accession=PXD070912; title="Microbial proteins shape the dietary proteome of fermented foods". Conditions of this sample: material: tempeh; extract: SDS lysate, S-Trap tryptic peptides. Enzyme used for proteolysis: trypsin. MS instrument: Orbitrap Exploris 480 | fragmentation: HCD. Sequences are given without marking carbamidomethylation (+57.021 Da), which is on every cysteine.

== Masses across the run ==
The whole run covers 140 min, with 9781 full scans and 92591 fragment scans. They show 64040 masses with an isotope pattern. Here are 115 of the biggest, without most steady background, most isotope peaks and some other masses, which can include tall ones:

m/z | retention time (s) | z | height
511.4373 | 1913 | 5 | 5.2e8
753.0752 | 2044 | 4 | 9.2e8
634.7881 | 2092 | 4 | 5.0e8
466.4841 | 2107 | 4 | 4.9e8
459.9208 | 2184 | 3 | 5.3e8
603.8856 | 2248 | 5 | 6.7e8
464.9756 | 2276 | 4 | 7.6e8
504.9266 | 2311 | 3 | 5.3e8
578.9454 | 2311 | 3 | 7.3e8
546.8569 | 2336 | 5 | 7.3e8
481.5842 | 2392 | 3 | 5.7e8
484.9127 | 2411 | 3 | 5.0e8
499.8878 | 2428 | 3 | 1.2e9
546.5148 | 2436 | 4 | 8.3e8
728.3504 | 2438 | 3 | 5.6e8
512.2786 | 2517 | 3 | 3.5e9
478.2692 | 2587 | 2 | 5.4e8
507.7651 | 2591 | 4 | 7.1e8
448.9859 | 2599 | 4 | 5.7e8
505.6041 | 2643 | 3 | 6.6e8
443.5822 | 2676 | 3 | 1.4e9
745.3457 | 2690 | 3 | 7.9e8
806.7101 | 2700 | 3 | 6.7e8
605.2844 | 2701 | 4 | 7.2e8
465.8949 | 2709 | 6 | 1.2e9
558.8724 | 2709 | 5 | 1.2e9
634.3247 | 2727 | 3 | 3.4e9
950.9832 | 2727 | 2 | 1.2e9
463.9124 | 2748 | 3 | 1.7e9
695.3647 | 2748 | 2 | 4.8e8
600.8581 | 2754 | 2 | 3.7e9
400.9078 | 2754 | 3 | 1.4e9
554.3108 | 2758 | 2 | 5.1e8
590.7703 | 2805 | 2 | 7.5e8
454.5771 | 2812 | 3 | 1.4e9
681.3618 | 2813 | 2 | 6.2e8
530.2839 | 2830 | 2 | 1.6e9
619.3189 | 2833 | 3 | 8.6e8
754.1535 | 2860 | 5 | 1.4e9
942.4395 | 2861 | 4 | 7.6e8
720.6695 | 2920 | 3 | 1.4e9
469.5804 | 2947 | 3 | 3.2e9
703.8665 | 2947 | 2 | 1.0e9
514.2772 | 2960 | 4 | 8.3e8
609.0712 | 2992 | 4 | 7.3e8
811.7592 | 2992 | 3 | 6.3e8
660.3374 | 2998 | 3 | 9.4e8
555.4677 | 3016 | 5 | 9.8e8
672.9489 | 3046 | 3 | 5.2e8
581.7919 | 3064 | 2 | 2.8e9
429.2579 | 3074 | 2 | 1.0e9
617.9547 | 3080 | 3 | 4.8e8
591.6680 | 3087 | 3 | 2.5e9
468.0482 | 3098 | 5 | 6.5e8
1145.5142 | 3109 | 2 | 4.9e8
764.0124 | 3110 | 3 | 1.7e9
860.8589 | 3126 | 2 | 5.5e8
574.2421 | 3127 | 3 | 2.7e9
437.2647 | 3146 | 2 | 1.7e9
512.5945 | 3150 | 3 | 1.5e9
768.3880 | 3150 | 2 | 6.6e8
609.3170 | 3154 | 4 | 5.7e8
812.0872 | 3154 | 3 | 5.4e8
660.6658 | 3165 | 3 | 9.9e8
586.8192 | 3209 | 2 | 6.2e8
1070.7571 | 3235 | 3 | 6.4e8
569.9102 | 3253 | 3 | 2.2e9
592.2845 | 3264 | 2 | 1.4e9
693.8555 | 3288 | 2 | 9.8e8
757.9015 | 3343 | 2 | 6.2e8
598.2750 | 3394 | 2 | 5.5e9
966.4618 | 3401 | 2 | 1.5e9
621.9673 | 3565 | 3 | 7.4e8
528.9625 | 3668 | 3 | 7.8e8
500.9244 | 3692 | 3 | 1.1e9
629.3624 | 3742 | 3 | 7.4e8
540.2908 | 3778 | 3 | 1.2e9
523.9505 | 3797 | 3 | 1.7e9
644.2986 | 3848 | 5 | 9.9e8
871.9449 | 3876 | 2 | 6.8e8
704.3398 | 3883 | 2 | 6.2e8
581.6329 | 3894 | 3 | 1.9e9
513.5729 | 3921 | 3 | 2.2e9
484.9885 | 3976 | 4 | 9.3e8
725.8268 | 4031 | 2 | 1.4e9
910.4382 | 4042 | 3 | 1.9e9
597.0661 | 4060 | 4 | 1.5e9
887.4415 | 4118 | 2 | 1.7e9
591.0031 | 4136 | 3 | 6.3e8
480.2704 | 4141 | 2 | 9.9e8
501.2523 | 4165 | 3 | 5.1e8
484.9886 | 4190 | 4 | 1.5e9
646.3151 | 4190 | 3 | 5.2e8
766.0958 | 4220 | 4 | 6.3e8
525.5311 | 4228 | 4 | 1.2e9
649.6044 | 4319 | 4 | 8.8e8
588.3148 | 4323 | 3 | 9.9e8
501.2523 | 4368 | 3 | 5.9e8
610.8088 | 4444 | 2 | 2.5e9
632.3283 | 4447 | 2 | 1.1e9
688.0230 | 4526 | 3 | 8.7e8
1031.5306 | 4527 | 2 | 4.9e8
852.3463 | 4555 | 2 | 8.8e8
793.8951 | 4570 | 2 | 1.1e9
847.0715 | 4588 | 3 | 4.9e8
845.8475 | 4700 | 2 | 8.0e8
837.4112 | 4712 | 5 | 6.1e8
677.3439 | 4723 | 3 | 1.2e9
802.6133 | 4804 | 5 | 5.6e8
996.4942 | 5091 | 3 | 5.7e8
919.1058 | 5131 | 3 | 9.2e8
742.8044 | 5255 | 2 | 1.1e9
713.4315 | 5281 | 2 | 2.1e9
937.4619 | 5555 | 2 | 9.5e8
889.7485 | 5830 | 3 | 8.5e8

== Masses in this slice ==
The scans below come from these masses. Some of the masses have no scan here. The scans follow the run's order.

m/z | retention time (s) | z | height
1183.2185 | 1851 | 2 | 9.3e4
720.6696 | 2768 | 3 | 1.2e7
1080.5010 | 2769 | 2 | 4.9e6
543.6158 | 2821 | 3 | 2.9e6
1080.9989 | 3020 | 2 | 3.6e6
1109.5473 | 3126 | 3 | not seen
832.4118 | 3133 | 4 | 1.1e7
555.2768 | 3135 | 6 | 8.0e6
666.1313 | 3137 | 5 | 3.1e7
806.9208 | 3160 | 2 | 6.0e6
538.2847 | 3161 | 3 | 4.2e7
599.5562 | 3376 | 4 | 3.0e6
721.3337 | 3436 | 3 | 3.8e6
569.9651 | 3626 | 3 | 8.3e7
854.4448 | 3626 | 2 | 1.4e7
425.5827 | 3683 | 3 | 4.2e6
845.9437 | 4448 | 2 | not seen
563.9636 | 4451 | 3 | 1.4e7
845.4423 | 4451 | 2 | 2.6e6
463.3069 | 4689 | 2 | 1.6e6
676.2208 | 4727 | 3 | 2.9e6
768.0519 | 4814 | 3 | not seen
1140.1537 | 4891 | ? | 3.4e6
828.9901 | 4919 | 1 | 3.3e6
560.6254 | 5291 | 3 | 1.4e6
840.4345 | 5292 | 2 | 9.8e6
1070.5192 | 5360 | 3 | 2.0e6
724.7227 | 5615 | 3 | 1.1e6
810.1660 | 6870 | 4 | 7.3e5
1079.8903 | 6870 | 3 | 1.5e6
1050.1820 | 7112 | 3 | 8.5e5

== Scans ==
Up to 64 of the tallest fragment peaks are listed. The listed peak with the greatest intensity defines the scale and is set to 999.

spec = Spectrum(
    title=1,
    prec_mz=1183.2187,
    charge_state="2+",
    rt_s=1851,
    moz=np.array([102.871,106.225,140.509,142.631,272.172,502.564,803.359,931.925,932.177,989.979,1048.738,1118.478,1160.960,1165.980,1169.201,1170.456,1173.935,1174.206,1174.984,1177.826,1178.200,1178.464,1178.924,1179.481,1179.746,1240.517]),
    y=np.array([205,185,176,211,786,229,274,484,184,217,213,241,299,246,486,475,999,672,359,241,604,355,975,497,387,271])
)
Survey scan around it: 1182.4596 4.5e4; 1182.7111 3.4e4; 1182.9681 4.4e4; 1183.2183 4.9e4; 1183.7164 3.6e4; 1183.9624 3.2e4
Peak assignments: 272.17 = y2 +PR | 1174.21 = parent-H2O++
First choice: (ac)-LIIRRSGLYWPKTLQLLPR
Estimated confidence: low
Runners-up: LIIRRSGLYWPK(ac)TLQLLPR (very low)
Same sequence; the site is what is uncertain.

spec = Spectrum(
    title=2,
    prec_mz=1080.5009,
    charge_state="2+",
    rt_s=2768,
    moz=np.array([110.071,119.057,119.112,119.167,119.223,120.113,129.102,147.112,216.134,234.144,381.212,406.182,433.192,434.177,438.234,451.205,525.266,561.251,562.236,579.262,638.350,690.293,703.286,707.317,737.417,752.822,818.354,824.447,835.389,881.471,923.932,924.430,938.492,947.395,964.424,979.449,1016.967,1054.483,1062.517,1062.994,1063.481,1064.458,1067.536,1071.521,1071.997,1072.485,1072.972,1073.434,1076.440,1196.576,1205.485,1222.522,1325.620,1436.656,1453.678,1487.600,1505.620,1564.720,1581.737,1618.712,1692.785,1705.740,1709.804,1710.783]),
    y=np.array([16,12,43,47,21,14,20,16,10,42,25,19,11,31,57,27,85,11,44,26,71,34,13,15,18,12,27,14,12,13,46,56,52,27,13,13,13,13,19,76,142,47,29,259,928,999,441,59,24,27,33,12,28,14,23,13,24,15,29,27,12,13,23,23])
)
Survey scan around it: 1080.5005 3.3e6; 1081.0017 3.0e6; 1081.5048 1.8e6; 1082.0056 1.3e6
Peak assignments: 147.11 = y1 +K | 234.14 = y2 +S | 381.21 = y3 +F | 438.23 = y4 +G | 525.27 = y5 +S | 638.35 = y6 +L | 737.42 = y7 +V | 824.45 = y8 +S | 881.47 = y9 +G | 938.49 = y10 +G | 1067.54 = y11 +E | 1196.58 = y12 +E | 1325.62 = y13 +E | 1453.68 = y14 +Q | 1581.74 = y15 +Q | 1709.80 = y16 +Q | 923.93 = y17++ +H | 451.21 = b4 | 579.26 = b5 +Q | 707.32 = b6 +Q | 964.42 = b8 +QE | 129.10 = y1-H2O | 216.13 = y2-H2O | 1436.66 = y14-NH3 | 1564.72 = y15-NH3 | 979.45 = y18-NH3++ | 433.19 = b4-H2O | 434.18 = b4-NH3 | 561.25 = b5-H2O | 562.24 = b5-NH3 | 690.29 = b6-NH3 | 818.35 = b7-NH3 | 947.40 = b8-NH3 | 1076.44 = b9-NH3 | 1205.49 = b10-NH3 | 703.29 = b13-H2O++ | 1505.62 = b14-NH3 | 752.82 = b14-H2O++ | 1618.71 = b15-NH3 | 1705.74 = b16-NH3 | 110.07 = Imm-H | 924.43 = y17++ M+1
First choice: QGQHQQQEEEGGSVLSGFSK
Estimated confidence: very high

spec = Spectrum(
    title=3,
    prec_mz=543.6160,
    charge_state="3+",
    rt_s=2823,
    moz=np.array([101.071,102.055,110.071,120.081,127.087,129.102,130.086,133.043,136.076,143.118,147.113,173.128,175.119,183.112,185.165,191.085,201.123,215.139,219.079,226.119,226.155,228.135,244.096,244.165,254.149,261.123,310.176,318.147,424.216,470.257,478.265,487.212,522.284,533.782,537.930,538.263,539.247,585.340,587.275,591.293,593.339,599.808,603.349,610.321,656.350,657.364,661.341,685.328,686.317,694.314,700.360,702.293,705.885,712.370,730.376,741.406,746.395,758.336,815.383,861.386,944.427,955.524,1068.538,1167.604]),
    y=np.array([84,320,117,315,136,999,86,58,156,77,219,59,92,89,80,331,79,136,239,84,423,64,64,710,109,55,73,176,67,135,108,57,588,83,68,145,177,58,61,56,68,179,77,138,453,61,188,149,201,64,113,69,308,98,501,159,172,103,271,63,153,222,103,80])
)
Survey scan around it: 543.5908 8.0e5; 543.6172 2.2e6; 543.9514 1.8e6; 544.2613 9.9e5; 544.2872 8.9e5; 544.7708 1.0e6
Peak assignments: 147.11 = y1 +K | 244.17 = y2 +P | 470.26 = y4 +PE | 730.38 = y6 +PY | 955.52 = y8 +PK | 478.27 = y8++ | 599.81 = y10++ +NE | 656.35 = y11++ +L | 705.89 = y12++ +V | 741.41 = y13++ +A | 219.08 = b2 +M(ox)A | 318.15 = b3 +V | 129.10 = y1-H2O | 130.09 = y1-NH3 | 226.16 = y2-H2O | 712.37 = y6-H2O | 533.78 = y9-H2O++ | 591.29 = y10-NH3++ | 254.15 = b3-CH4SO | 610.32 = b6-CH4SO | 191.09 = a2 | 522.28 = parent-CH4SO+++ | 102.06 = Imm-E | 136.08 = Imm-Y
First choice: M(ox)AVLNEPKPYPEPK
Estimated confidence: very high
Likely interfering peptide: IERVSDDEFNNYK (3+), giving 310.18 = y2 | 424.22 = y3 | 538.26 = y4 | 685.33 = y5 | 700.36 = b6 | 815.38 = b7 | 944.43 = b8

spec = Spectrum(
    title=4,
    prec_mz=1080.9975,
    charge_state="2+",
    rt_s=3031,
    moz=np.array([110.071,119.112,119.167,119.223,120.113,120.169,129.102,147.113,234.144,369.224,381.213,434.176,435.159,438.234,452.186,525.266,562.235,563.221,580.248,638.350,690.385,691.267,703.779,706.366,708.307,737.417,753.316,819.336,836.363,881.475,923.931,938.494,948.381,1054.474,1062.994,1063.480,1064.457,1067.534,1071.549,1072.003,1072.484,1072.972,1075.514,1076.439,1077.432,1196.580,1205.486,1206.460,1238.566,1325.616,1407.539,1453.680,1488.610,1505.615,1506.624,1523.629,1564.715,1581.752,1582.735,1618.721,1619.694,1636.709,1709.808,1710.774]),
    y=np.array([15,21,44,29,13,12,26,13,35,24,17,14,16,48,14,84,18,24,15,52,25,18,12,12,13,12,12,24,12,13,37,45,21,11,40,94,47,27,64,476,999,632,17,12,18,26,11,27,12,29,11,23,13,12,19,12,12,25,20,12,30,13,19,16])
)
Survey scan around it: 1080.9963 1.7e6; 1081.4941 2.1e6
Relative to scan 2, the neutral mass is about 0.99 Da heavier. The peaks in common include scan 2's y10, y11, y12, y13, y14, y15, y16 and y17++. Moved by the same mass: that scan's b4 to 452.19, b5 to 580.25, b6 to 708.31.
Peak assignments: 147.11 = y1 +K | 234.14 = y2 +S | 381.21 = y3 +F | 438.23 = y4 +G | 525.27 = y5 +S | 638.35 = y6 +L | 737.42 = y7 +V | 881.48 = y9 +GS | 938.49 = y10 +G | 1067.53 = y11 +E | 1196.58 = y12 +E | 1325.62 = y13 +E | 1453.68 = y14 +Q | 1581.75 = y15 +Q | 1709.81 = y16 +Q | 923.93 = y17++ +H | 452.19 = b4 | 580.25 = b5 +Q | 708.31 = b6 +Q | 836.36 = b7 +Q | 1523.63 = b14 | 1636.71 = b15 +L | 129.10 = y1-H2O | 1564.72 = y15-NH3 | 434.18 = b4-H2O | 435.16 = b4-NH3 | 562.24 = b5-H2O | 563.22 = b5-NH3 | 819.34 = b7-NH3 | 948.38 = b8-NH3 | 1076.44 = b9-H2O | 1077.43 = b9-NH3 | 1205.49 = b10-H2O | 1206.46 = b10-NH3 | 1407.54 = b13-NH3 | 703.78 = b13-H2O++ | 1505.62 = b14-H2O | 1506.62 = b14-NH3 | 753.32 = b14-H2O++ | 1618.72 = b15-H2O | 1619.69 = b15-NH3 | 1072.48 = parent-NH3++ | 110.07 = Imm-H
First choice: QGQ(deam)HQQQEEEGGSVLSGFSK
Estimated confidence: high

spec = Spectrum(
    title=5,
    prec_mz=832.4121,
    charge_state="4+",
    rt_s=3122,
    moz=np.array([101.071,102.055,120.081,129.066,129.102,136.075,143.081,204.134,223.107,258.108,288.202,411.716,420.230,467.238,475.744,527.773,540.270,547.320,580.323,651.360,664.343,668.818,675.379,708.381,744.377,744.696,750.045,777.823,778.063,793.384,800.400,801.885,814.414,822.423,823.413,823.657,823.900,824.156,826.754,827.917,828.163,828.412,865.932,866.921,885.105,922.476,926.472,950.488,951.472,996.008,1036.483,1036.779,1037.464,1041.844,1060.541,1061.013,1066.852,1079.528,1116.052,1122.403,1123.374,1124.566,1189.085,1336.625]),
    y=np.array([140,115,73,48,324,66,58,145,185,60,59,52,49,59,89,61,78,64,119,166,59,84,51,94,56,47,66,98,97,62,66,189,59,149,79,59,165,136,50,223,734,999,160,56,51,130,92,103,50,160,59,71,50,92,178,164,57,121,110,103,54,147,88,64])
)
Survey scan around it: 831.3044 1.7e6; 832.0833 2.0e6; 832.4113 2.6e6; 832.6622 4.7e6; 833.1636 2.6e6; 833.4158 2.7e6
Peak assignments: 204.13 = y2 +GK | 547.32 = y5 +SQK | 675.38 = y6 +Q | 926.47 = y9 +GGH | 527.77 = y10++ +Q | 801.89 = y14++ | 865.93 = y15++ +K | 922.48 = y16++ +L | 996.01 = y17++ +F | 664.34 = y17+++ | 1060.54 = y18++ +E | 1124.57 = y19++ +Q | 750.05 = y19+++ | 1189.09 = y20++ +E | 467.24 = b3 +RFY | 580.32 = b4 +L | 651.36 = b5 +A | 708.38 = b6 +G | 822.42 = b7 +N | 411.72 = b7++ | 950.49 = b8 +Q | 475.74 = b8++ | 1079.53 = b9 +E | 540.27 = b9++ | 1336.63 = b11 +QE | 668.82 = b11++ | 1041.84 = b26+++ | 129.10 = y1-H2O | 793.38 = y14-NH3++ | 1116.05 = y19-NH3++ | 827.92 = parent-H2O++++ | 828.16 = parent-NH3++++ | 129.07 = internal AG | 258.11 = internal QE | 101.07 = Imm-Q | 102.06 = Imm-E | 120.08 = Imm-F | 136.08 = Imm-Y | 828.41 = parent-NH3++++ M+1
First choice: RFYLAGNQEQEFLKYQQEQGGHQSQKGK
Estimated confidence: very high

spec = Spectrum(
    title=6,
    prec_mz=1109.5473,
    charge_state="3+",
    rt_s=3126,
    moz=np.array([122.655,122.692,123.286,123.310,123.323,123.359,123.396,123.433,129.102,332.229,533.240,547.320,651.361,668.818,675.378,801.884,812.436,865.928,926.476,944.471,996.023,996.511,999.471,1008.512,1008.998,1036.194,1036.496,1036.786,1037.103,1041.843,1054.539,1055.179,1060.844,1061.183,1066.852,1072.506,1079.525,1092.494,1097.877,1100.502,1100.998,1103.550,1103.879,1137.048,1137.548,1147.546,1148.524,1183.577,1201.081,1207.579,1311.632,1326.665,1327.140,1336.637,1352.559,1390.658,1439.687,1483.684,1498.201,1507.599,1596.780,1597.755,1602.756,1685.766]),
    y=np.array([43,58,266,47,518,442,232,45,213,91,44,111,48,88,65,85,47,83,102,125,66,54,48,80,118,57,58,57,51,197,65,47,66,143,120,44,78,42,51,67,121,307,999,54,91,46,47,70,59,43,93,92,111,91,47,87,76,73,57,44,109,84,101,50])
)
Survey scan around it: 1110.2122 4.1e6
Same neutral mass as scan 5, in a different charge state and at about the same time. Recurring here: scan 5's b9, b11, b11++, y5, y6, y9, y14++ and y15++.
Peak assignments: 332.23 = y3 +KGK | 547.32 = y5 +SQ | 675.38 = y6 +Q | 812.44 = y7 +H | 926.48 = y9 +GG | 1054.54 = y10 +Q | 1183.58 = y11 +E | 1311.63 = y12 +Q | 1439.69 = y13 +Q | 1602.76 = y14 +Y | 801.88 = y14++ | 865.93 = y15++ +K | 651.36 = b5 | 1079.53 = b9 | 1207.58 = b10 +Q | 1336.64 = b11 +E | 668.82 = b11++ | 1483.68 = b12 +F | 1596.78 = b13 +L | 944.47 = b15++ +KY | 1008.51 = b16++ +Q | 1137.05 = b18++ +QE | 1201.08 = b19++ +Q | 1390.66 = b23++ | 1498.20 = b25++ +SQ | 129.10 = y1-H2O | 1103.55 = parent-H2O+++ | 1103.88 = parent-NH3+++ | 1137.55 = b18++ M+1
First choice: RFYLAGNQEQEFLKYQQEQGGHQSQKGK
Estimated confidence: very high

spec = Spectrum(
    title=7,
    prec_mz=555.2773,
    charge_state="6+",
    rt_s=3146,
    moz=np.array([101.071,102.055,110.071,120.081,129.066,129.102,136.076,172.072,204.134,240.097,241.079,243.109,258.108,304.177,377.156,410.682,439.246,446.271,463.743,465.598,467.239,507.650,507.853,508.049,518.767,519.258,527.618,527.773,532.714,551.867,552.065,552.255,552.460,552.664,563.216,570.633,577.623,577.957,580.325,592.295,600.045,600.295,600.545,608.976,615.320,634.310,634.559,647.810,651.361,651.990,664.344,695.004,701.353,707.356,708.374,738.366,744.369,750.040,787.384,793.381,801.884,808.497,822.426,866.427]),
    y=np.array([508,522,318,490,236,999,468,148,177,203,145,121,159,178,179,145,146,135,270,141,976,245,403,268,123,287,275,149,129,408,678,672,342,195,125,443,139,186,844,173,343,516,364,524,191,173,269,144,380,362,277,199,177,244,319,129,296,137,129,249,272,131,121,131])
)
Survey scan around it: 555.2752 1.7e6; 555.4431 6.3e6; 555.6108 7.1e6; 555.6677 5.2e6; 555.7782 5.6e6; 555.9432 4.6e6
The same neutral mass as scan 5, in a different charge state and at about the same time. The peaks in common include that scan's b4, b5, b7, y2, y10++, y14++, y17+++ and y19+++.
Peak assignments: 204.13 = y2 +GK | 463.74 = y9++ | 527.77 = y10++ +Q | 592.30 = y11++ +E | 801.88 = y14++ +YQQ | 577.62 = y15+++ +K | 615.32 = y16+++ +L | 664.34 = y17+++ +F | 707.36 = y18+++ +E | 750.04 = y19+++ +Q | 304.18 = b2 +RF | 467.24 = b3 +Y | 580.33 = b4 +L | 651.36 = b5 +A | 822.43 = b7 +GN | 129.10 = y1-H2O | 518.77 = y10-H2O++ | 519.26 = y10-NH3++ | 647.81 = y12-NH3++ | 439.25 = a3 | 243.11 = internal AGN | 101.07 = Imm-Q | 102.06 = Imm-E | 110.07 = Imm-H | 120.08 = Imm-F | 136.08 = Imm-Y | 577.96 = y15+++ M+1
First choice: RFYLAGNQEQEFLKYQQEQGGHQSQKGK
Estimated confidence: very high

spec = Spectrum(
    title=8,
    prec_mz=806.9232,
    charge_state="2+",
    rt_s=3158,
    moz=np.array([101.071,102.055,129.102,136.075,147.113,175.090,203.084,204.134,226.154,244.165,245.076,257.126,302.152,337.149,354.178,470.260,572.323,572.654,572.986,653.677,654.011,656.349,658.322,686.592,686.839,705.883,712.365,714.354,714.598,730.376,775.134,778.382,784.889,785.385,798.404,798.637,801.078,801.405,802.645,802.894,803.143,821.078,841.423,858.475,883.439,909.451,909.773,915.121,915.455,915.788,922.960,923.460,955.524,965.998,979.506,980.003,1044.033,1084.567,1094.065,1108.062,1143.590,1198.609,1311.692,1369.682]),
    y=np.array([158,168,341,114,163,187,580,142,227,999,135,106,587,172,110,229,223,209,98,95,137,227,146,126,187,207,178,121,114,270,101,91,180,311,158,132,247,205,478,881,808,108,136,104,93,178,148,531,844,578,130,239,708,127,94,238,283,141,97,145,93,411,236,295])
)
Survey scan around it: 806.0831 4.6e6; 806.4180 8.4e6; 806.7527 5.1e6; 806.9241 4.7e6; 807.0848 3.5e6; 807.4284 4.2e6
Relative to scan 3, this peptide measures about 15.99 Da lighter. The peaks in common include scan 3's y1, y2, y4, y6, y8, y11++ and y12++. Shifted by that mass: that scan's b2 to 203.08, b3 to 302.15.
Peak assignments: 147.11 = y1 +K | 244.17 = y2 +P | 470.26 = y4 +PE | 730.38 = y6 +PY | 858.48 = y7 +K | 955.52 = y8 +P | 1084.57 = y9 +E | 1198.61 = y10 +N | 1311.69 = y11 +L | 656.35 = y11++ | 705.88 = y12++ +V | 203.08 = b2 +MA | 302.15 = b3 +V | 658.32 = b6 +LNE | 1143.59 = b10 | 1369.68 = b12 +PE | 129.10 = y1-H2O | 226.15 = y2-H2O | 712.37 = y6-H2O | 175.09 = a2 | 798.40 = parent-NH3++ | 102.06 = Imm-E | 136.08 = Imm-Y
First choice: MAVLNEPKPYPEPK
Estimated confidence: very high

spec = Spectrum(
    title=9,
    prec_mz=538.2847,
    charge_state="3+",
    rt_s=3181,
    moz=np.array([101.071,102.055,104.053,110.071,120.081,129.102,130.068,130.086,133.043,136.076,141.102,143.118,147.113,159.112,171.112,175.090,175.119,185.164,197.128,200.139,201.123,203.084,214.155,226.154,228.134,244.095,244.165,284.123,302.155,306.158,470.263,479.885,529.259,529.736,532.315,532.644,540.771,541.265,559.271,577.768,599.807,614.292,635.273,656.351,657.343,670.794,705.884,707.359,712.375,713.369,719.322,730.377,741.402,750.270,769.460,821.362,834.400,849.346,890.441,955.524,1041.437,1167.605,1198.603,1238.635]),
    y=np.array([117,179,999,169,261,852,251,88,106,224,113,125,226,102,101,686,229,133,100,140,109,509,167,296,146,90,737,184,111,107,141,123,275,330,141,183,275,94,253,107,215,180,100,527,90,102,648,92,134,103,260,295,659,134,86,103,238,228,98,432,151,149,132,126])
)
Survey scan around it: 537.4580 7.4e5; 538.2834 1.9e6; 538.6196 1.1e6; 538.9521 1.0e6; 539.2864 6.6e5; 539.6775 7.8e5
The same neutral mass as scan 8, in a different charge state and at about the same time. Shared peaks include that scan's y1, y2, y4, y6, y8, y10, y11++ and y12++.
Peak assignments: 147.11 = y1 +K | 244.17 = y2 +P | 470.26 = y4 +PE | 730.38 = y6 +PY | 955.52 = y8 +PK | 1198.60 = y10 +NE | 599.81 = y10++ | 656.35 = y11++ +L | 705.88 = y12++ +V | 741.40 = y13++ +A | 203.08 = b2 +MA | 302.16 = b3 +V | 129.10 = y1-H2O | 130.09 = y1-NH3 | 226.15 = y2-H2O | 175.09 = a2 | 143.12 = internal AV-CO | 171.11 = internal AV | 200.14 = internal LN-CO | 228.13 = internal LN | 244.10 = internal NE | 102.06 = Imm-E | 104.05 = Imm-M | 136.08 = Imm-Y
First choice: MAVLNEPKPYPEPK
Estimated confidence: very high

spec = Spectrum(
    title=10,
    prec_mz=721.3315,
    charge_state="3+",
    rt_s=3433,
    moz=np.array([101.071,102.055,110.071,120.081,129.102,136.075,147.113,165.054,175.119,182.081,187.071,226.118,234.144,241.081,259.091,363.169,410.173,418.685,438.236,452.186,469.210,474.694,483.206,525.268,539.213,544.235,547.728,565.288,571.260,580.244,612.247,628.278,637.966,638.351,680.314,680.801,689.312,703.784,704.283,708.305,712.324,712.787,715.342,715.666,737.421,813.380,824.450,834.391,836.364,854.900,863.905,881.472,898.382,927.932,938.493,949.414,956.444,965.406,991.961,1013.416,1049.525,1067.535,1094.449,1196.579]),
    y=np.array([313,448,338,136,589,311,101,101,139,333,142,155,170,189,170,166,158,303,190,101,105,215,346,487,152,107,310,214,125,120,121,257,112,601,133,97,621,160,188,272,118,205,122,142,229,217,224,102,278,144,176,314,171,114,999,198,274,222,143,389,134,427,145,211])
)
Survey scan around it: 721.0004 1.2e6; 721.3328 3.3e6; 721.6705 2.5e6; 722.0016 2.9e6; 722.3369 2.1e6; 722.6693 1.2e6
Peak assignments: 147.11 = y1 +K | 234.14 = y2 +S | 438.24 = y4 +GF | 525.27 = y5 +S | 638.35 = y6 +L | 737.42 = y7 +V | 824.45 = y8 +S | 881.47 = y9 +G | 938.49 = y10 +G | 1067.54 = y11 +E | 1196.58 = y12 +E | 187.07 = b2 +Q(deam)G | 452.19 = b4 +QH | 580.24 = b5 +Q | 708.31 = b6 +Q | 836.36 = b7 +Q | 418.69 = b7++ | 965.41 = b8 +E | 483.21 = b8++ | 1094.45 = b9 +E | 547.73 = b9++ | 612.25 = b10++ +E | 712.79 = b13++ +GGS | 129.10 = y1-H2O | 1049.53 = y11-H2O | 410.17 = b7-NH3++ | 474.69 = b8-NH3++ | 539.21 = b9-NH3++ | 703.78 = b13-H2O++ | 102.06 = a1 | 680.31 = a6 | 241.08 = internal EE-H2O | 259.09 = internal EE | 101.07 = Imm-Q | 110.07 = Imm-H | 120.08 = Imm-F | 704.28 = b13-H2O++ M+1
First choice: Q(deam)GQHQQQEEEGGSVLSGFSK isolated at M+1
Estimated confidence: high

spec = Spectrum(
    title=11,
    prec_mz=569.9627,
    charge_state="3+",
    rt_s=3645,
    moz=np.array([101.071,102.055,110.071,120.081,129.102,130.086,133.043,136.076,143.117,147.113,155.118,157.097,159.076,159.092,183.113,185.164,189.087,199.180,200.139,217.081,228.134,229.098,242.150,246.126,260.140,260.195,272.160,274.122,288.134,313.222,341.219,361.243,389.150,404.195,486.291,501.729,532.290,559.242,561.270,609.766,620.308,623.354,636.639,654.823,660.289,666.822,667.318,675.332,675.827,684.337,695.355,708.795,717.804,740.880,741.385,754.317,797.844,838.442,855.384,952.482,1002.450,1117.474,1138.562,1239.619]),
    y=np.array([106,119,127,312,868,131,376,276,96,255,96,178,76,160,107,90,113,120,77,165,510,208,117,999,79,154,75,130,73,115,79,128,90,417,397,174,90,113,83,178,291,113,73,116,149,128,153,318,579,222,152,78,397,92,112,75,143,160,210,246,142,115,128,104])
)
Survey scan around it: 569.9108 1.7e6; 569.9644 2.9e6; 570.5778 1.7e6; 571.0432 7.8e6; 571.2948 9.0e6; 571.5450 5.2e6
Peak assignments: 147.11 = y1 +K | 260.20 = y2 +L | 486.29 = y4 +PE | 623.35 = y5 +H | 838.44 = y7 +SQ | 952.48 = y8 +N | 1138.56 = y9 +W | 1239.62 = y10 +T | 620.31 = y10++ | 684.34 = y11++ +Q | 740.88 = y12++ +I | 228.13 = b3 +GGL | 341.22 = b4 +I | 129.10 = y1-H2O | 130.09 = y1-NH3 | 561.27 = y9-NH3++ | 675.33 = y11-H2O++ | 675.83 = y11-NH3++ | 200.14 = a3 | 313.22 = a4 | 101.07 = Imm-Q | 102.06 = Imm-E | 110.07 = Imm-H | 159.09 = Imm-W | 741.39 = y12++ M+1
First choice: GGLIQTWNSQHPELK
Estimated confidence: very high

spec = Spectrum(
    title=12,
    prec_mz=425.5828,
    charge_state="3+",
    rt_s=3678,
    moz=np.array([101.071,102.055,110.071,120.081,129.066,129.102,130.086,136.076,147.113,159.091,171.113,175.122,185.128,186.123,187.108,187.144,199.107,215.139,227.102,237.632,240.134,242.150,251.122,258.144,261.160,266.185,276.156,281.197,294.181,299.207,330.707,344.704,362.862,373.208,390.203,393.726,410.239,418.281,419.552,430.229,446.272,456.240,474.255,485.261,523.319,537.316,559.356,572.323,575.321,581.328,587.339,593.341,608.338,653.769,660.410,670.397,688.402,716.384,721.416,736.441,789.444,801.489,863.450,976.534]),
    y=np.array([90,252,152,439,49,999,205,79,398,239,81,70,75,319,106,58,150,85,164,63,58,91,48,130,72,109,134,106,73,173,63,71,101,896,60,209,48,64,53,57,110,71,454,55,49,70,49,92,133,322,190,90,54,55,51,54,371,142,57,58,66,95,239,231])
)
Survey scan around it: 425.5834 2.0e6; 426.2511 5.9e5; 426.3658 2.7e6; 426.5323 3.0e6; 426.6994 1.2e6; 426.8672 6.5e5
Peak assignments: 147.11 = y1 +K | 276.16 = y2 +E | 373.21 = y3 +P | 187.11 = y3++ | 474.26 = y4 +T | 237.63 = y4++ | 587.34 = y5 +I | 716.38 = y6 +E | 863.45 = y7 +F | 976.53 = y8 +L | 581.33 = y10++ +GK | 171.11 = b2 +LG | 299.21 = b3 +K | 559.36 = b5 +LF | 688.40 = b6 +E | 344.70 = b6++ | 801.49 = b7 +I | 129.10 = y1-H2O | 130.09 = y1-NH3 | 258.14 = y2-H2O | 456.24 = y4-H2O | 572.32 = y10-H2O++ | 281.20 = b3-H2O | 670.40 = b6-H2O | 660.41 = a6 | 186.12 = internal GK | 187.14 = internal IT-CO | 199.11 = internal TP | 215.14 = internal IT | 227.10 = internal PE | 261.16 = internal LF | 390.20 = internal LFE | 446.27 = internal GKLF | 102.06 = Imm-E | 120.08 = Imm-F
First choice: LGKLFEITPEK
Estimated confidence: very high

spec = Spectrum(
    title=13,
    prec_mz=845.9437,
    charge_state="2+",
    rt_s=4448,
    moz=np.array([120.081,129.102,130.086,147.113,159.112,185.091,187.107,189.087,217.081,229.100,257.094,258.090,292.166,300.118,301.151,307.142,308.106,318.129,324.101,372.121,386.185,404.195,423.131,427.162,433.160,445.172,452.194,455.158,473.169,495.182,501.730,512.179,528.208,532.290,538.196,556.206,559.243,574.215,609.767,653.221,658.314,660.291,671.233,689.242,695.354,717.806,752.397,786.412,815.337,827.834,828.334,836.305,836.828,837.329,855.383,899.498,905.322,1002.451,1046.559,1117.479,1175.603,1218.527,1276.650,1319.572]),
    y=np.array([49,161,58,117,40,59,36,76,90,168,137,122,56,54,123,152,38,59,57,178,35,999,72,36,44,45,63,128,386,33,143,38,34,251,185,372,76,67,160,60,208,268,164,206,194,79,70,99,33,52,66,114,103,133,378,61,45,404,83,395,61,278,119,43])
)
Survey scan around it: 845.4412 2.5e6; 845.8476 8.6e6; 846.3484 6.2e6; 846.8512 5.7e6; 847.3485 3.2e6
Peak assignments: 658.31 = y6 | 786.41 = y7 +K | 899.50 = y8 +L | 1046.56 = y9 +F | 1175.60 = y10 +E | 1276.65 = y11 +T | 752.40 = y13++ +NI | 187.11 = b2 +SV | 301.15 = b3 +N | 159.11 = a2 | 120.08 = Imm-F
First choice: SVNITEFLKPAEGER isolated at M+1
Estimated confidence: high

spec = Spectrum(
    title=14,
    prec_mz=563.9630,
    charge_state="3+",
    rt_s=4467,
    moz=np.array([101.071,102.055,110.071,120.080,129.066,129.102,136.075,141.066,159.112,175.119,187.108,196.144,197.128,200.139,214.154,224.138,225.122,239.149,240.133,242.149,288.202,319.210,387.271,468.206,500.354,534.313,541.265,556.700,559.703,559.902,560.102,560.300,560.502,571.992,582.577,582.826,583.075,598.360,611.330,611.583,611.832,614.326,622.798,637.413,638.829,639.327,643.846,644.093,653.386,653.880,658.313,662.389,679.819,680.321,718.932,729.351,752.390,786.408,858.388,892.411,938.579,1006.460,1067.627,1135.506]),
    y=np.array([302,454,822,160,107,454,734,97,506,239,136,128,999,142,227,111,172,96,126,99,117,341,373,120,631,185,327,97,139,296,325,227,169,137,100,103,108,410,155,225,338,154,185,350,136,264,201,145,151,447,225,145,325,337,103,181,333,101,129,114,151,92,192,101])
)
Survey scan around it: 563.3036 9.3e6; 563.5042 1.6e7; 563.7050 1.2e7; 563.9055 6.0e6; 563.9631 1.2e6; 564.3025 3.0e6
Peak assignments: 175.12 = y1 +R | 658.31 = y6 | 786.41 = y7 +K | 638.83 = y11++ | 752.39 = y13++ +NI | 187.11 = b2 +SV | 159.11 = a2 | 102.06 = Imm-E | 120.08 = Imm-F
First choice: SVNITEFLKPAEGER
Estimated confidence: high
Likely interfering peptide: QLEDGRTLADYNIQKESTLHLVLR (5+), giving 242.15 = b2 | 288.20 = y2 | 387.27 = y3 | 500.35 = y4 | 637.41 = y5 | 938.58 = y8

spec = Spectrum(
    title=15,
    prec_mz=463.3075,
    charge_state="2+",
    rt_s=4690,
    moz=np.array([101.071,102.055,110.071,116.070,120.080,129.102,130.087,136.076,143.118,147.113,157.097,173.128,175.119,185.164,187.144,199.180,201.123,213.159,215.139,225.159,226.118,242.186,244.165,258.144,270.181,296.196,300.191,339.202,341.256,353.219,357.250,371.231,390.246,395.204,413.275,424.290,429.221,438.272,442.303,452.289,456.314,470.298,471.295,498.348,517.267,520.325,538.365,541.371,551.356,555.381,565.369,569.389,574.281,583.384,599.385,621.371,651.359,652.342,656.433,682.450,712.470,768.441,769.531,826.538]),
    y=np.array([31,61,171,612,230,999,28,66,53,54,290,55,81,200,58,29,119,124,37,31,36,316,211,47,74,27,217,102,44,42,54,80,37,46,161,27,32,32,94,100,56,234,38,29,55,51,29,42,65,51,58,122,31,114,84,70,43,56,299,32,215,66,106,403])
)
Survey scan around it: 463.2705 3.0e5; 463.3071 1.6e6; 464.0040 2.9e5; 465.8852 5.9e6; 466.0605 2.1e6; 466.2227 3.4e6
Peak assignments: 116.07 = y1 +P | 244.17 = y2 +K | 357.25 = y3 +L | 456.31 = y4 +V | 656.43 = y6 +SL | 826.54 = y8 +GL | 157.10 = b2 +VG | 270.18 = b3 +L | 470.30 = b5 +SL | 682.45 = b7 +VL | 339.20 = b4-H2O | 452.29 = b5-H2O | 551.36 = b6-H2O | 129.10 = a2 | 242.19 = a3 | 442.30 = a5 | 173.13 = internal LS-CO | 185.16 = internal LV-CO | 201.12 = internal LS | 213.16 = internal LV | 258.14 = internal GLS | 300.19 = internal SLV | 341.26 = internal VLK | 371.23 = internal GLSL | 413.28 = internal LSLV
First choice: VGLSLVLKP
Estimated confidence: very high

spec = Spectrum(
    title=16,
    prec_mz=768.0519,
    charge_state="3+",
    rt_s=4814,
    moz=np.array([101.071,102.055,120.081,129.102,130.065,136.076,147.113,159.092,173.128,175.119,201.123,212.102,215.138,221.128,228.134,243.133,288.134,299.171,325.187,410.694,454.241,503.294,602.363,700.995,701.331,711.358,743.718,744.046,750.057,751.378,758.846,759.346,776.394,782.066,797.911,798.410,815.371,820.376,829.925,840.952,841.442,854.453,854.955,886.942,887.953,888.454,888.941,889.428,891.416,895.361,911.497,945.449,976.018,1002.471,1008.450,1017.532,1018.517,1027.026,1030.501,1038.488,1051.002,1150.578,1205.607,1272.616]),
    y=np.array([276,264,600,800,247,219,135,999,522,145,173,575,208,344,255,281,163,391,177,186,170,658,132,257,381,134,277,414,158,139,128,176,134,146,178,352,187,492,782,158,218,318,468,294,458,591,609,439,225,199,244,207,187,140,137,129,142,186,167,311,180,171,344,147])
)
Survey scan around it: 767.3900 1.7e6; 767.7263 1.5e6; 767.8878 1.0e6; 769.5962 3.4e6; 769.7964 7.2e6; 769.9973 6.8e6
Peak assignments: 147.11 = y1 +K | 820.38 = y7 | 410.69 = y7++ | 891.42 = y8 +A | 1038.49 = y9 +F | 1027.03 = y19++ | 1150.58 = b11 | 129.10 = y1-H2O | 1018.52 = y19-NH3++ | 221.13 = a2 | 101.07 = Imm-Q | 102.06 = Imm-E | 120.08 = Imm-F
First choice: TFQSTADKGLTIFAPNDEAFK isolated at M+1
Estimated confidence: high

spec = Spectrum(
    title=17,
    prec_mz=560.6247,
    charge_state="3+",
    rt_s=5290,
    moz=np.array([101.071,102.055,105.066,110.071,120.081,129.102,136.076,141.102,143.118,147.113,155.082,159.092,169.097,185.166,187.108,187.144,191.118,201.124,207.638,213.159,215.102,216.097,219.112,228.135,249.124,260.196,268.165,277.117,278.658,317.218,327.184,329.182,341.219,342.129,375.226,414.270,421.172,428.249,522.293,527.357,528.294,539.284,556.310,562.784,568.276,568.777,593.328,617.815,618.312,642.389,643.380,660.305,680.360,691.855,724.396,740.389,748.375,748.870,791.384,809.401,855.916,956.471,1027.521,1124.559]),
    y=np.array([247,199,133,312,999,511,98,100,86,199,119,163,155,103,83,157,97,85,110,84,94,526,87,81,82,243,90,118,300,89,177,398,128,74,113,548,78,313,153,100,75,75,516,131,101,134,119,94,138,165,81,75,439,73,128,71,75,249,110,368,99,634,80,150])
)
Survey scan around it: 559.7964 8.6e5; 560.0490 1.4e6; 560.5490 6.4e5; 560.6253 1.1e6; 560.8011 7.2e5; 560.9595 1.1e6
Peak assignments: 147.11 = y1 +K | 260.20 = y2 +L | 375.23 = y3 +D | 522.29 = y4 +F | 593.33 = y5 +A | 680.36 = y6 +S | 809.40 = y7 +E | 956.47 = y8 +F | 1124.56 = y10 +PA | 562.78 = y10++ | 216.10 = b2 +SQ | 329.18 = b3 +I | 428.25 = b4 +V | 556.31 = b5 +Q | 724.40 = b7 +PA | 129.10 = y1-H2O | 791.38 = y7-H2O | 539.28 = b5-NH3 | 141.10 = internal PA-CO | 169.10 = internal PA | 185.17 = internal IV-CO | 191.12 = internal AF-CO | 213.16 = internal IV | 219.11 = internal AF | 228.14 = internal VQ | 249.12 = internal FE-CO | 277.12 = internal FE | 341.22 = internal QIV | 421.17 = internal SAFD | 101.07 = Imm-Q | 102.06 = Imm-E | 120.08 = Imm-F
First choice: SQIVQPAFESAFDLK
Estimated confidence: very high

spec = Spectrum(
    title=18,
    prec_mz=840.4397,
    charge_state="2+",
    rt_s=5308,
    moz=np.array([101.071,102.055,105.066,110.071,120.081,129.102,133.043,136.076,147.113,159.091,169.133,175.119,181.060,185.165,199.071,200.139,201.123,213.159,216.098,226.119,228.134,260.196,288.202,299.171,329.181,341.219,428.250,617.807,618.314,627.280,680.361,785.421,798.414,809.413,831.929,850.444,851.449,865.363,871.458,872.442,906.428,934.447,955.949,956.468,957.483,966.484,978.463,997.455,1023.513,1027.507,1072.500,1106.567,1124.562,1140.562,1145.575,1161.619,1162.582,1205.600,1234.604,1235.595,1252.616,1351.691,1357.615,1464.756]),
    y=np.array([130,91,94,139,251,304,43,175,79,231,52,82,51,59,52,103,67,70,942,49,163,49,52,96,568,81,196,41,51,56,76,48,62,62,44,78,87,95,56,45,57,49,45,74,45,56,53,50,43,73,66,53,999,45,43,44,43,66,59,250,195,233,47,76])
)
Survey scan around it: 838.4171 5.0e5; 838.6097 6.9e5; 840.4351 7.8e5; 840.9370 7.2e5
Same neutral mass as scan 17, at another charge and at about the same time. Recurring here: that scan's b2, b3, b4, y1, y2, y6, y8 and y10.
Peak assignments: 147.11 = y1 +K | 260.20 = y2 +L | 680.36 = y6 | 956.47 = y8 +FE | 1027.51 = y9 +A | 1124.56 = y10 +P | 1252.62 = y11 +Q | 1351.69 = y12 +V | 216.10 = b2 +SQ | 329.18 = b3 +I | 428.25 = b4 +V | 871.46 = b8 | 129.10 = y1-H2O | 1234.60 = y11-H2O | 1235.60 = y11-NH3 | 617.81 = y11-H2O++ | 199.07 = b2-NH3 | 1140.56 = b11-H2O | 831.93 = parent-NH3++ | 185.17 = internal IV-CO | 200.14 = internal VQ-CO | 213.16 = internal IV | 226.12 = internal QP | 228.13 = internal VQ | 341.22 = internal QIV | 101.07 = Imm-Q | 102.06 = Imm-E | 120.08 = Imm-F | 618.31 = y11-H2O++ M+1
First choice: SQIVQPAFESAFDLK
Estimated confidence: very high

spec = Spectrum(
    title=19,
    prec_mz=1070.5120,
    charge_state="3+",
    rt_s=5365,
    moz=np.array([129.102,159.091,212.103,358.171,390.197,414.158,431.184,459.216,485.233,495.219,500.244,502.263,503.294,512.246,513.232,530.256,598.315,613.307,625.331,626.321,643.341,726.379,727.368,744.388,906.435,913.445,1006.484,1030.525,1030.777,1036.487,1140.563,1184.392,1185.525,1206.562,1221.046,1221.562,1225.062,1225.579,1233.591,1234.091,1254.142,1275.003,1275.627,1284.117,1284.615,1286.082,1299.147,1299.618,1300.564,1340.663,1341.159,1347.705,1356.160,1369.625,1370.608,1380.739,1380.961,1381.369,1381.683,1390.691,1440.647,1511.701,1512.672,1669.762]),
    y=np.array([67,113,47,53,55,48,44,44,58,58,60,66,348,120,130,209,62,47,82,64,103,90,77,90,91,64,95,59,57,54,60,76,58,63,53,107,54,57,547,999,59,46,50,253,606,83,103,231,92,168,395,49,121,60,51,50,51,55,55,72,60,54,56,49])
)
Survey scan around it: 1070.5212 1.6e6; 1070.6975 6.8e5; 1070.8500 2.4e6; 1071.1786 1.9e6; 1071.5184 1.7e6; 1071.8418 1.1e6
Peak assignments: 390.20 = y3 +QDK | 906.44 = y7 | 1206.56 = y10 +NAD | 1369.63 = y11 +Y | 1440.65 = y12 +A | 1511.70 = y13 +A | 1669.76 = y15 +SA | 1233.59 = y24++ | 1284.12 = y25++ +T | 1340.66 = y26++ +I | 431.18 = b5 | 530.26 = b6 +V | 643.34 = b7 +I | 744.39 = b8 +T | 129.10 = y1-H2O | 1225.06 = y24-NH3++ | 1381.68 = y27-NH3++ | 212.10 = b3-H2O | 414.16 = b5-NH3 | 512.25 = b6-H2O | 513.23 = b6-NH3 | 625.33 = b7-H2O | 626.32 = b7-NH3 | 726.38 = b8-H2O | 727.37 = b8-NH3 | 502.26 = a6 | 358.17 = internal GSNV | 1234.09 = y24++ M+1 | 1284.62 = y25++ M+1 | 1341.16 = y26++ M+1
First choice: ATGSNVITPGGLAAMAQSAAAYNADCKLDQDK
Estimated confidence: high

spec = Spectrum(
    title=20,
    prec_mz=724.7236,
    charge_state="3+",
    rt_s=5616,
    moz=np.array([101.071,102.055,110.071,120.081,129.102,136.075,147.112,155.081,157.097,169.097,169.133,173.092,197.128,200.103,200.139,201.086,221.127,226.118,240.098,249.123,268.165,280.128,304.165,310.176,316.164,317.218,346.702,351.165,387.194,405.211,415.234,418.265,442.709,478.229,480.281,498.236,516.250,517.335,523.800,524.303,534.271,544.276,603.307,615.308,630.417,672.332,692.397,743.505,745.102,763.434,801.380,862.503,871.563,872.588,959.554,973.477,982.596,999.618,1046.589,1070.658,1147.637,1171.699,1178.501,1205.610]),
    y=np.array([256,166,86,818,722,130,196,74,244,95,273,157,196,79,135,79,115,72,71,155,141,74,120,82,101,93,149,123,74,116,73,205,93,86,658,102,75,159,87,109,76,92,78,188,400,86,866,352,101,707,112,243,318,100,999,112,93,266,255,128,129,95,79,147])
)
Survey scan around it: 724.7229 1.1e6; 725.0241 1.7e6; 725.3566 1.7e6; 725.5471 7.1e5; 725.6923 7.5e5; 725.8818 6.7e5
Peak assignments: 147.11 = y1 +K | 317.22 = y3 +GI | 418.27 = y4 +T | 517.34 = y5 +V | 630.42 = y6 +L | 743.51 = y7 +I | 871.56 = y8 +Q | 999.62 = y9 +Q | 1070.66 = y10 +A | 1171.70 = y11 +T | 201.09 = b2 +EA | 516.25 = b5 +PAF | 615.31 = b6 +V | 129.10 = y1-H2O | 982.60 = y9-NH3 | 280.13 = b3-H2O | 351.17 = b4-H2O | 498.24 = b5-H2O | 102.06 = a1 | 173.09 = a2 | 316.16 = internal PAF | 415.23 = internal PAFV | 544.28 = internal PAFVE | 672.33 = internal PAFVEQ | 101.07 = Imm-Q | 120.08 = Imm-F
First choice: EAPAFVEQETAQQILVTGIK
Estimated confidence: very high
Likely interfering peptide: GVFTFEDETTSPVAPATLYK (3+), giving 157.10 = b2 | 304.17 = b3 | 310.18 = y2 | 405.21 = b4 | 524.30 = y4 | 692.40 = y6 | 763.43 = y7 | 862.50 = y8 | 959.55 = y9 | 1046.59 = y10 | 1147.64 = y11

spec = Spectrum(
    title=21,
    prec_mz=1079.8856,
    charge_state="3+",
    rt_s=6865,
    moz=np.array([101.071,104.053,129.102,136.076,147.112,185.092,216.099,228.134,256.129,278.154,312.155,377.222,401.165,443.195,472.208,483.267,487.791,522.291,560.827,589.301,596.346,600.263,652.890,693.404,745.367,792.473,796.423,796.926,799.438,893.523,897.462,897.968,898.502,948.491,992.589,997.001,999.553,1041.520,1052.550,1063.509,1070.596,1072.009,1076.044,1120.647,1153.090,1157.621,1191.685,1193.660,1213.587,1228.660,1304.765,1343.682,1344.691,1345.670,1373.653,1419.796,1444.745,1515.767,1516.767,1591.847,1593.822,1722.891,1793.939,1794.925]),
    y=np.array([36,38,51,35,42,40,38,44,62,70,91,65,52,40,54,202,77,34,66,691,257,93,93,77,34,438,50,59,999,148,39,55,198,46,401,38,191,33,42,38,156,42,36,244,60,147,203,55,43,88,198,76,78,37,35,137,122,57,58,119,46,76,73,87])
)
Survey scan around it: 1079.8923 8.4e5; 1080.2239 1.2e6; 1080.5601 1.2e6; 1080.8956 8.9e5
Peak assignments: 147.11 = y1 +K | 278.15 = y2 +M | 377.22 = y3 +V | 589.30 = y5 +PD | 799.44 = y7 +PI | 898.50 = y8 +V | 999.55 = y9 +T | 1070.60 = y10 +A | 1157.62 = y11 +S | 1228.66 = y12 +A | 1343.68 = y13 +D | 1444.75 = y14 +T | 1515.77 = y15 +A | 185.09 = b2 +(ac)-AA | 256.13 = b3 +A | 483.27 = b5 +AR | 693.40 = b7 +PL | 792.47 = b8 +V | 893.52 = b9 +T | 992.59 = b10 +V | 1120.65 = b11 +Q | 560.83 = b11++ | 1191.69 = b12 +A | 596.35 = b12++ | 1304.77 = b13 +L | 652.89 = b13++ | 1419.80 = b14 +D | 1591.85 = b16 +GD | 796.42 = b16++ | 1722.89 = b17 +M | 1793.94 = b18 +A | 897.46 = b18++ | 129.10 = y1-H2O | 487.79 = b10-H2O++ | 228.13 = a3 | 312.16 = internal PDV | 401.17 = internal LDGD | 443.20 = internal PDVM | 522.29 = internal PIPDV | 101.07 = Imm-Q | 104.05 = Imm-M | 796.93 = b16++ M+1 | 897.97 = b18++ M+1 | 1344.69 = y13 M+1 | 1516.77 = y15 M+1
First choice: (ac)-AAAARPLVTVQALDGDMATDASATVPIPDVMK
Estimated confidence: very high

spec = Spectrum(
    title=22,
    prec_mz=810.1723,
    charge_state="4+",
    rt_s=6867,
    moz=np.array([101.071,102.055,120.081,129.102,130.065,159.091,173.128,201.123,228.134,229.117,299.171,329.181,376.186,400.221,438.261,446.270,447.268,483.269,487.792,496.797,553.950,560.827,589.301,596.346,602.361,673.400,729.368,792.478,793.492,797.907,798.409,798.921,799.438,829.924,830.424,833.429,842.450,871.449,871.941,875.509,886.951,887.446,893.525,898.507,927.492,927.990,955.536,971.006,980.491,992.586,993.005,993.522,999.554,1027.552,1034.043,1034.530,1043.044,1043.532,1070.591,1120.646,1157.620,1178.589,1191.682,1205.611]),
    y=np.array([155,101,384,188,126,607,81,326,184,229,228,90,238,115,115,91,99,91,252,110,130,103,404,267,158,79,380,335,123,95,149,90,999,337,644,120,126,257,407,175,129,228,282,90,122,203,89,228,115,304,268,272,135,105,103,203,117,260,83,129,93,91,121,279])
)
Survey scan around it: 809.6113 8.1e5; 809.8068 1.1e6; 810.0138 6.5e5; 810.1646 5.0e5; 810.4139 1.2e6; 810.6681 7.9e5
The same neutral mass as scan 21, in a different charge state and at about the same time. Shared peaks include scan 21's b12, b12++, y5, y7, y8, y9, y10 and y11.
Peak assignments: 589.30 = y5 | 799.44 = y7 +PI | 400.22 = y7++ | 898.51 = y8 +V | 999.55 = y9 +T | 1070.59 = y10 +A | 1157.62 = y11 +S | 483.27 = b5 | 792.48 = b8 +PLV | 893.53 = b9 +T | 447.27 = b9++ | 992.59 = b10 +V | 496.80 = b10++ | 1120.65 = b11 +Q | 560.83 = b11++ | 1191.68 = b12 +A | 596.35 = b12++ | 129.10 = y1-H2O | 875.51 = b9-H2O | 438.26 = b9-H2O++ | 487.79 = b10-H2O++ | 228.13 = a3 | 329.18 = internal TVQ | 101.07 = Imm-Q
First choice: (ac)-AAAARPLVTVQALDGDMATDASATVPIPDVMK
Estimated confidence: high
Likely interfering peptide: LNALKPDNRIESEGGFIETWNPNNKPFQCAGVALSR (5+), giving 299.17 = b3 | 446.27 = y4 | 602.36 = y6 | 673.40 = y7 | 833.43 = y8 | 1205.61 = y11

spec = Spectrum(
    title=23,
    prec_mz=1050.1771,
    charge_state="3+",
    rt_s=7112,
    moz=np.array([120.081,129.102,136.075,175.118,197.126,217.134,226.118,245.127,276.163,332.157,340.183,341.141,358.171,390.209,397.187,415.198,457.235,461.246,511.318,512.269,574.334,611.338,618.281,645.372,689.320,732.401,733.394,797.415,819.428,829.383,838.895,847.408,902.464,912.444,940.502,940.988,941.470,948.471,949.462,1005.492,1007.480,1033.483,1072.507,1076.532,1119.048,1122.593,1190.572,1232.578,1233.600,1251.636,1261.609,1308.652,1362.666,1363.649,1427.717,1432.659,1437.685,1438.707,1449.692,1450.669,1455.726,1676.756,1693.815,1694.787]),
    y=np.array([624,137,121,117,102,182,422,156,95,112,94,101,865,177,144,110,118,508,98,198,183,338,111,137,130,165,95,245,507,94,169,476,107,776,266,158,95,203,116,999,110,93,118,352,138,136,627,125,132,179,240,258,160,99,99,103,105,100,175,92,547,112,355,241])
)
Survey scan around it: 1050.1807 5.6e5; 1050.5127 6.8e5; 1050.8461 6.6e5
Peak assignments: 175.12 = y1 +R | 276.16 = y2 +T | 390.21 = y3 +N | 461.25 = y4 +A | 574.33 = y5 +I | 645.37 = y6 +A | 732.40 = y7 +S | 819.43 = y8 +S | 948.47 = y9 +E | 1005.49 = y10 +G | 1076.53 = y11 +A | 1190.57 = y12 +N | 1261.61 = y13 +A | 1362.67 = y14 +T | 1449.69 = y15 +S | 1693.82 = y17 +PF | 847.41 = y17++ | 949.46 = y19++ +GF | 1119.05 = y22++ +PLE | 197.13 = b2 +PV | 512.27 = b5 +SLD | 611.34 = b6 +V | 797.42 = b7 +W | 912.44 = b8 +D | 1122.59 = b10 +PL | 1251.64 = b11 +E | 1308.65 = b12 +G | 1455.73 = b13 +F | 1432.66 = y15-NH3 | 1676.76 = y17-NH3 | 838.90 = y17-NH3++ | 1233.60 = b11-H2O | 1437.69 = b13-H2O | 1427.72 = a13 | 217.13 = internal FP-CO | 245.13 = internal FP | 332.16 = internal PFS | 340.18 = internal PLE | 358.17 = internal TANA | 120.08 = Imm-F
First choice: PVSLDVWDPLEGFPFSTANAGESSAIANTR
Estimated confidence: very high

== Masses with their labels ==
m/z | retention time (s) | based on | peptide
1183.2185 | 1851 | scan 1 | (ac)-LIIRRSGLYWPKTLQLLPR (only a guess)
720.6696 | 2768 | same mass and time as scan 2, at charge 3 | QGQHQQQEEEGGSVLSGFSK
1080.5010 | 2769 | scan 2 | QGQHQQQEEEGGSVLSGFSK
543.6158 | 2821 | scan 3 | M(ox)AVLNEPKPYPEPK
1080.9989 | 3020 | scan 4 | QGQ(deam)HQQQEEEGGSVLSGFSK
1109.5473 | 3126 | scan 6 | RFYLAGNQEQEFLKYQQEQGGHQSQKGK
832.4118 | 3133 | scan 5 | RFYLAGNQEQEFLKYQQEQGGHQSQKGK
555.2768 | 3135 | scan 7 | RFYLAGNQEQEFLKYQQEQGGHQSQKGK
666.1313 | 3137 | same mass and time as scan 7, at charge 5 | RFYLAGNQEQEFLKYQQEQGGHQSQKGK
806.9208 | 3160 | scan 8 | MAVLNEPKPYPEPK
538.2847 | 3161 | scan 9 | MAVLNEPKPYPEPK
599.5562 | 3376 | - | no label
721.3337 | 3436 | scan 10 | Q(deam)GQHQQQEEEGGSVLSGFSK isolated at M+1
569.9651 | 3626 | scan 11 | GGLIQTWNSQHPELK
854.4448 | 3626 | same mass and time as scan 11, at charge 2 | GGLIQTWNSQHPELK
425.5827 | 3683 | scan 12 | LGKLFEITPEK
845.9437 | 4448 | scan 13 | SVNITEFLKPAEGER isolated at M+1
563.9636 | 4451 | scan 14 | SVNITEFLKPAEGER
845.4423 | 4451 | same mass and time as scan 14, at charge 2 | SVNITEFLKPAEGER
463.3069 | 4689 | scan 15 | VGLSLVLKP
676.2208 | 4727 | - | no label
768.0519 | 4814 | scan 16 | TFQSTADKGLTIFAPNDEAFK isolated at M+1
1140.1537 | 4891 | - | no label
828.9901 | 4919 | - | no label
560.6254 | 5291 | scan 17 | SQIVQPAFESAFDLK
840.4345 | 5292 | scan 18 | SQIVQPAFESAFDLK
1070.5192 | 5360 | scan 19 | ATGSNVITPGGLAAMAQSAAAYNADCKLDQDK
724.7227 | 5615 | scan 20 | EAPAFVEQETAQQILVTGIK
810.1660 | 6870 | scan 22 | (ac)-AAAARPLVTVQALDGDMATDASATVPIPDVMK
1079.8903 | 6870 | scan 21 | (ac)-AAAARPLVTVQALDGDMATDASATVPIPDVMK
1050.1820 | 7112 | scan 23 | PVSLDVWDPLEGFPFSTANAGESSAIANTR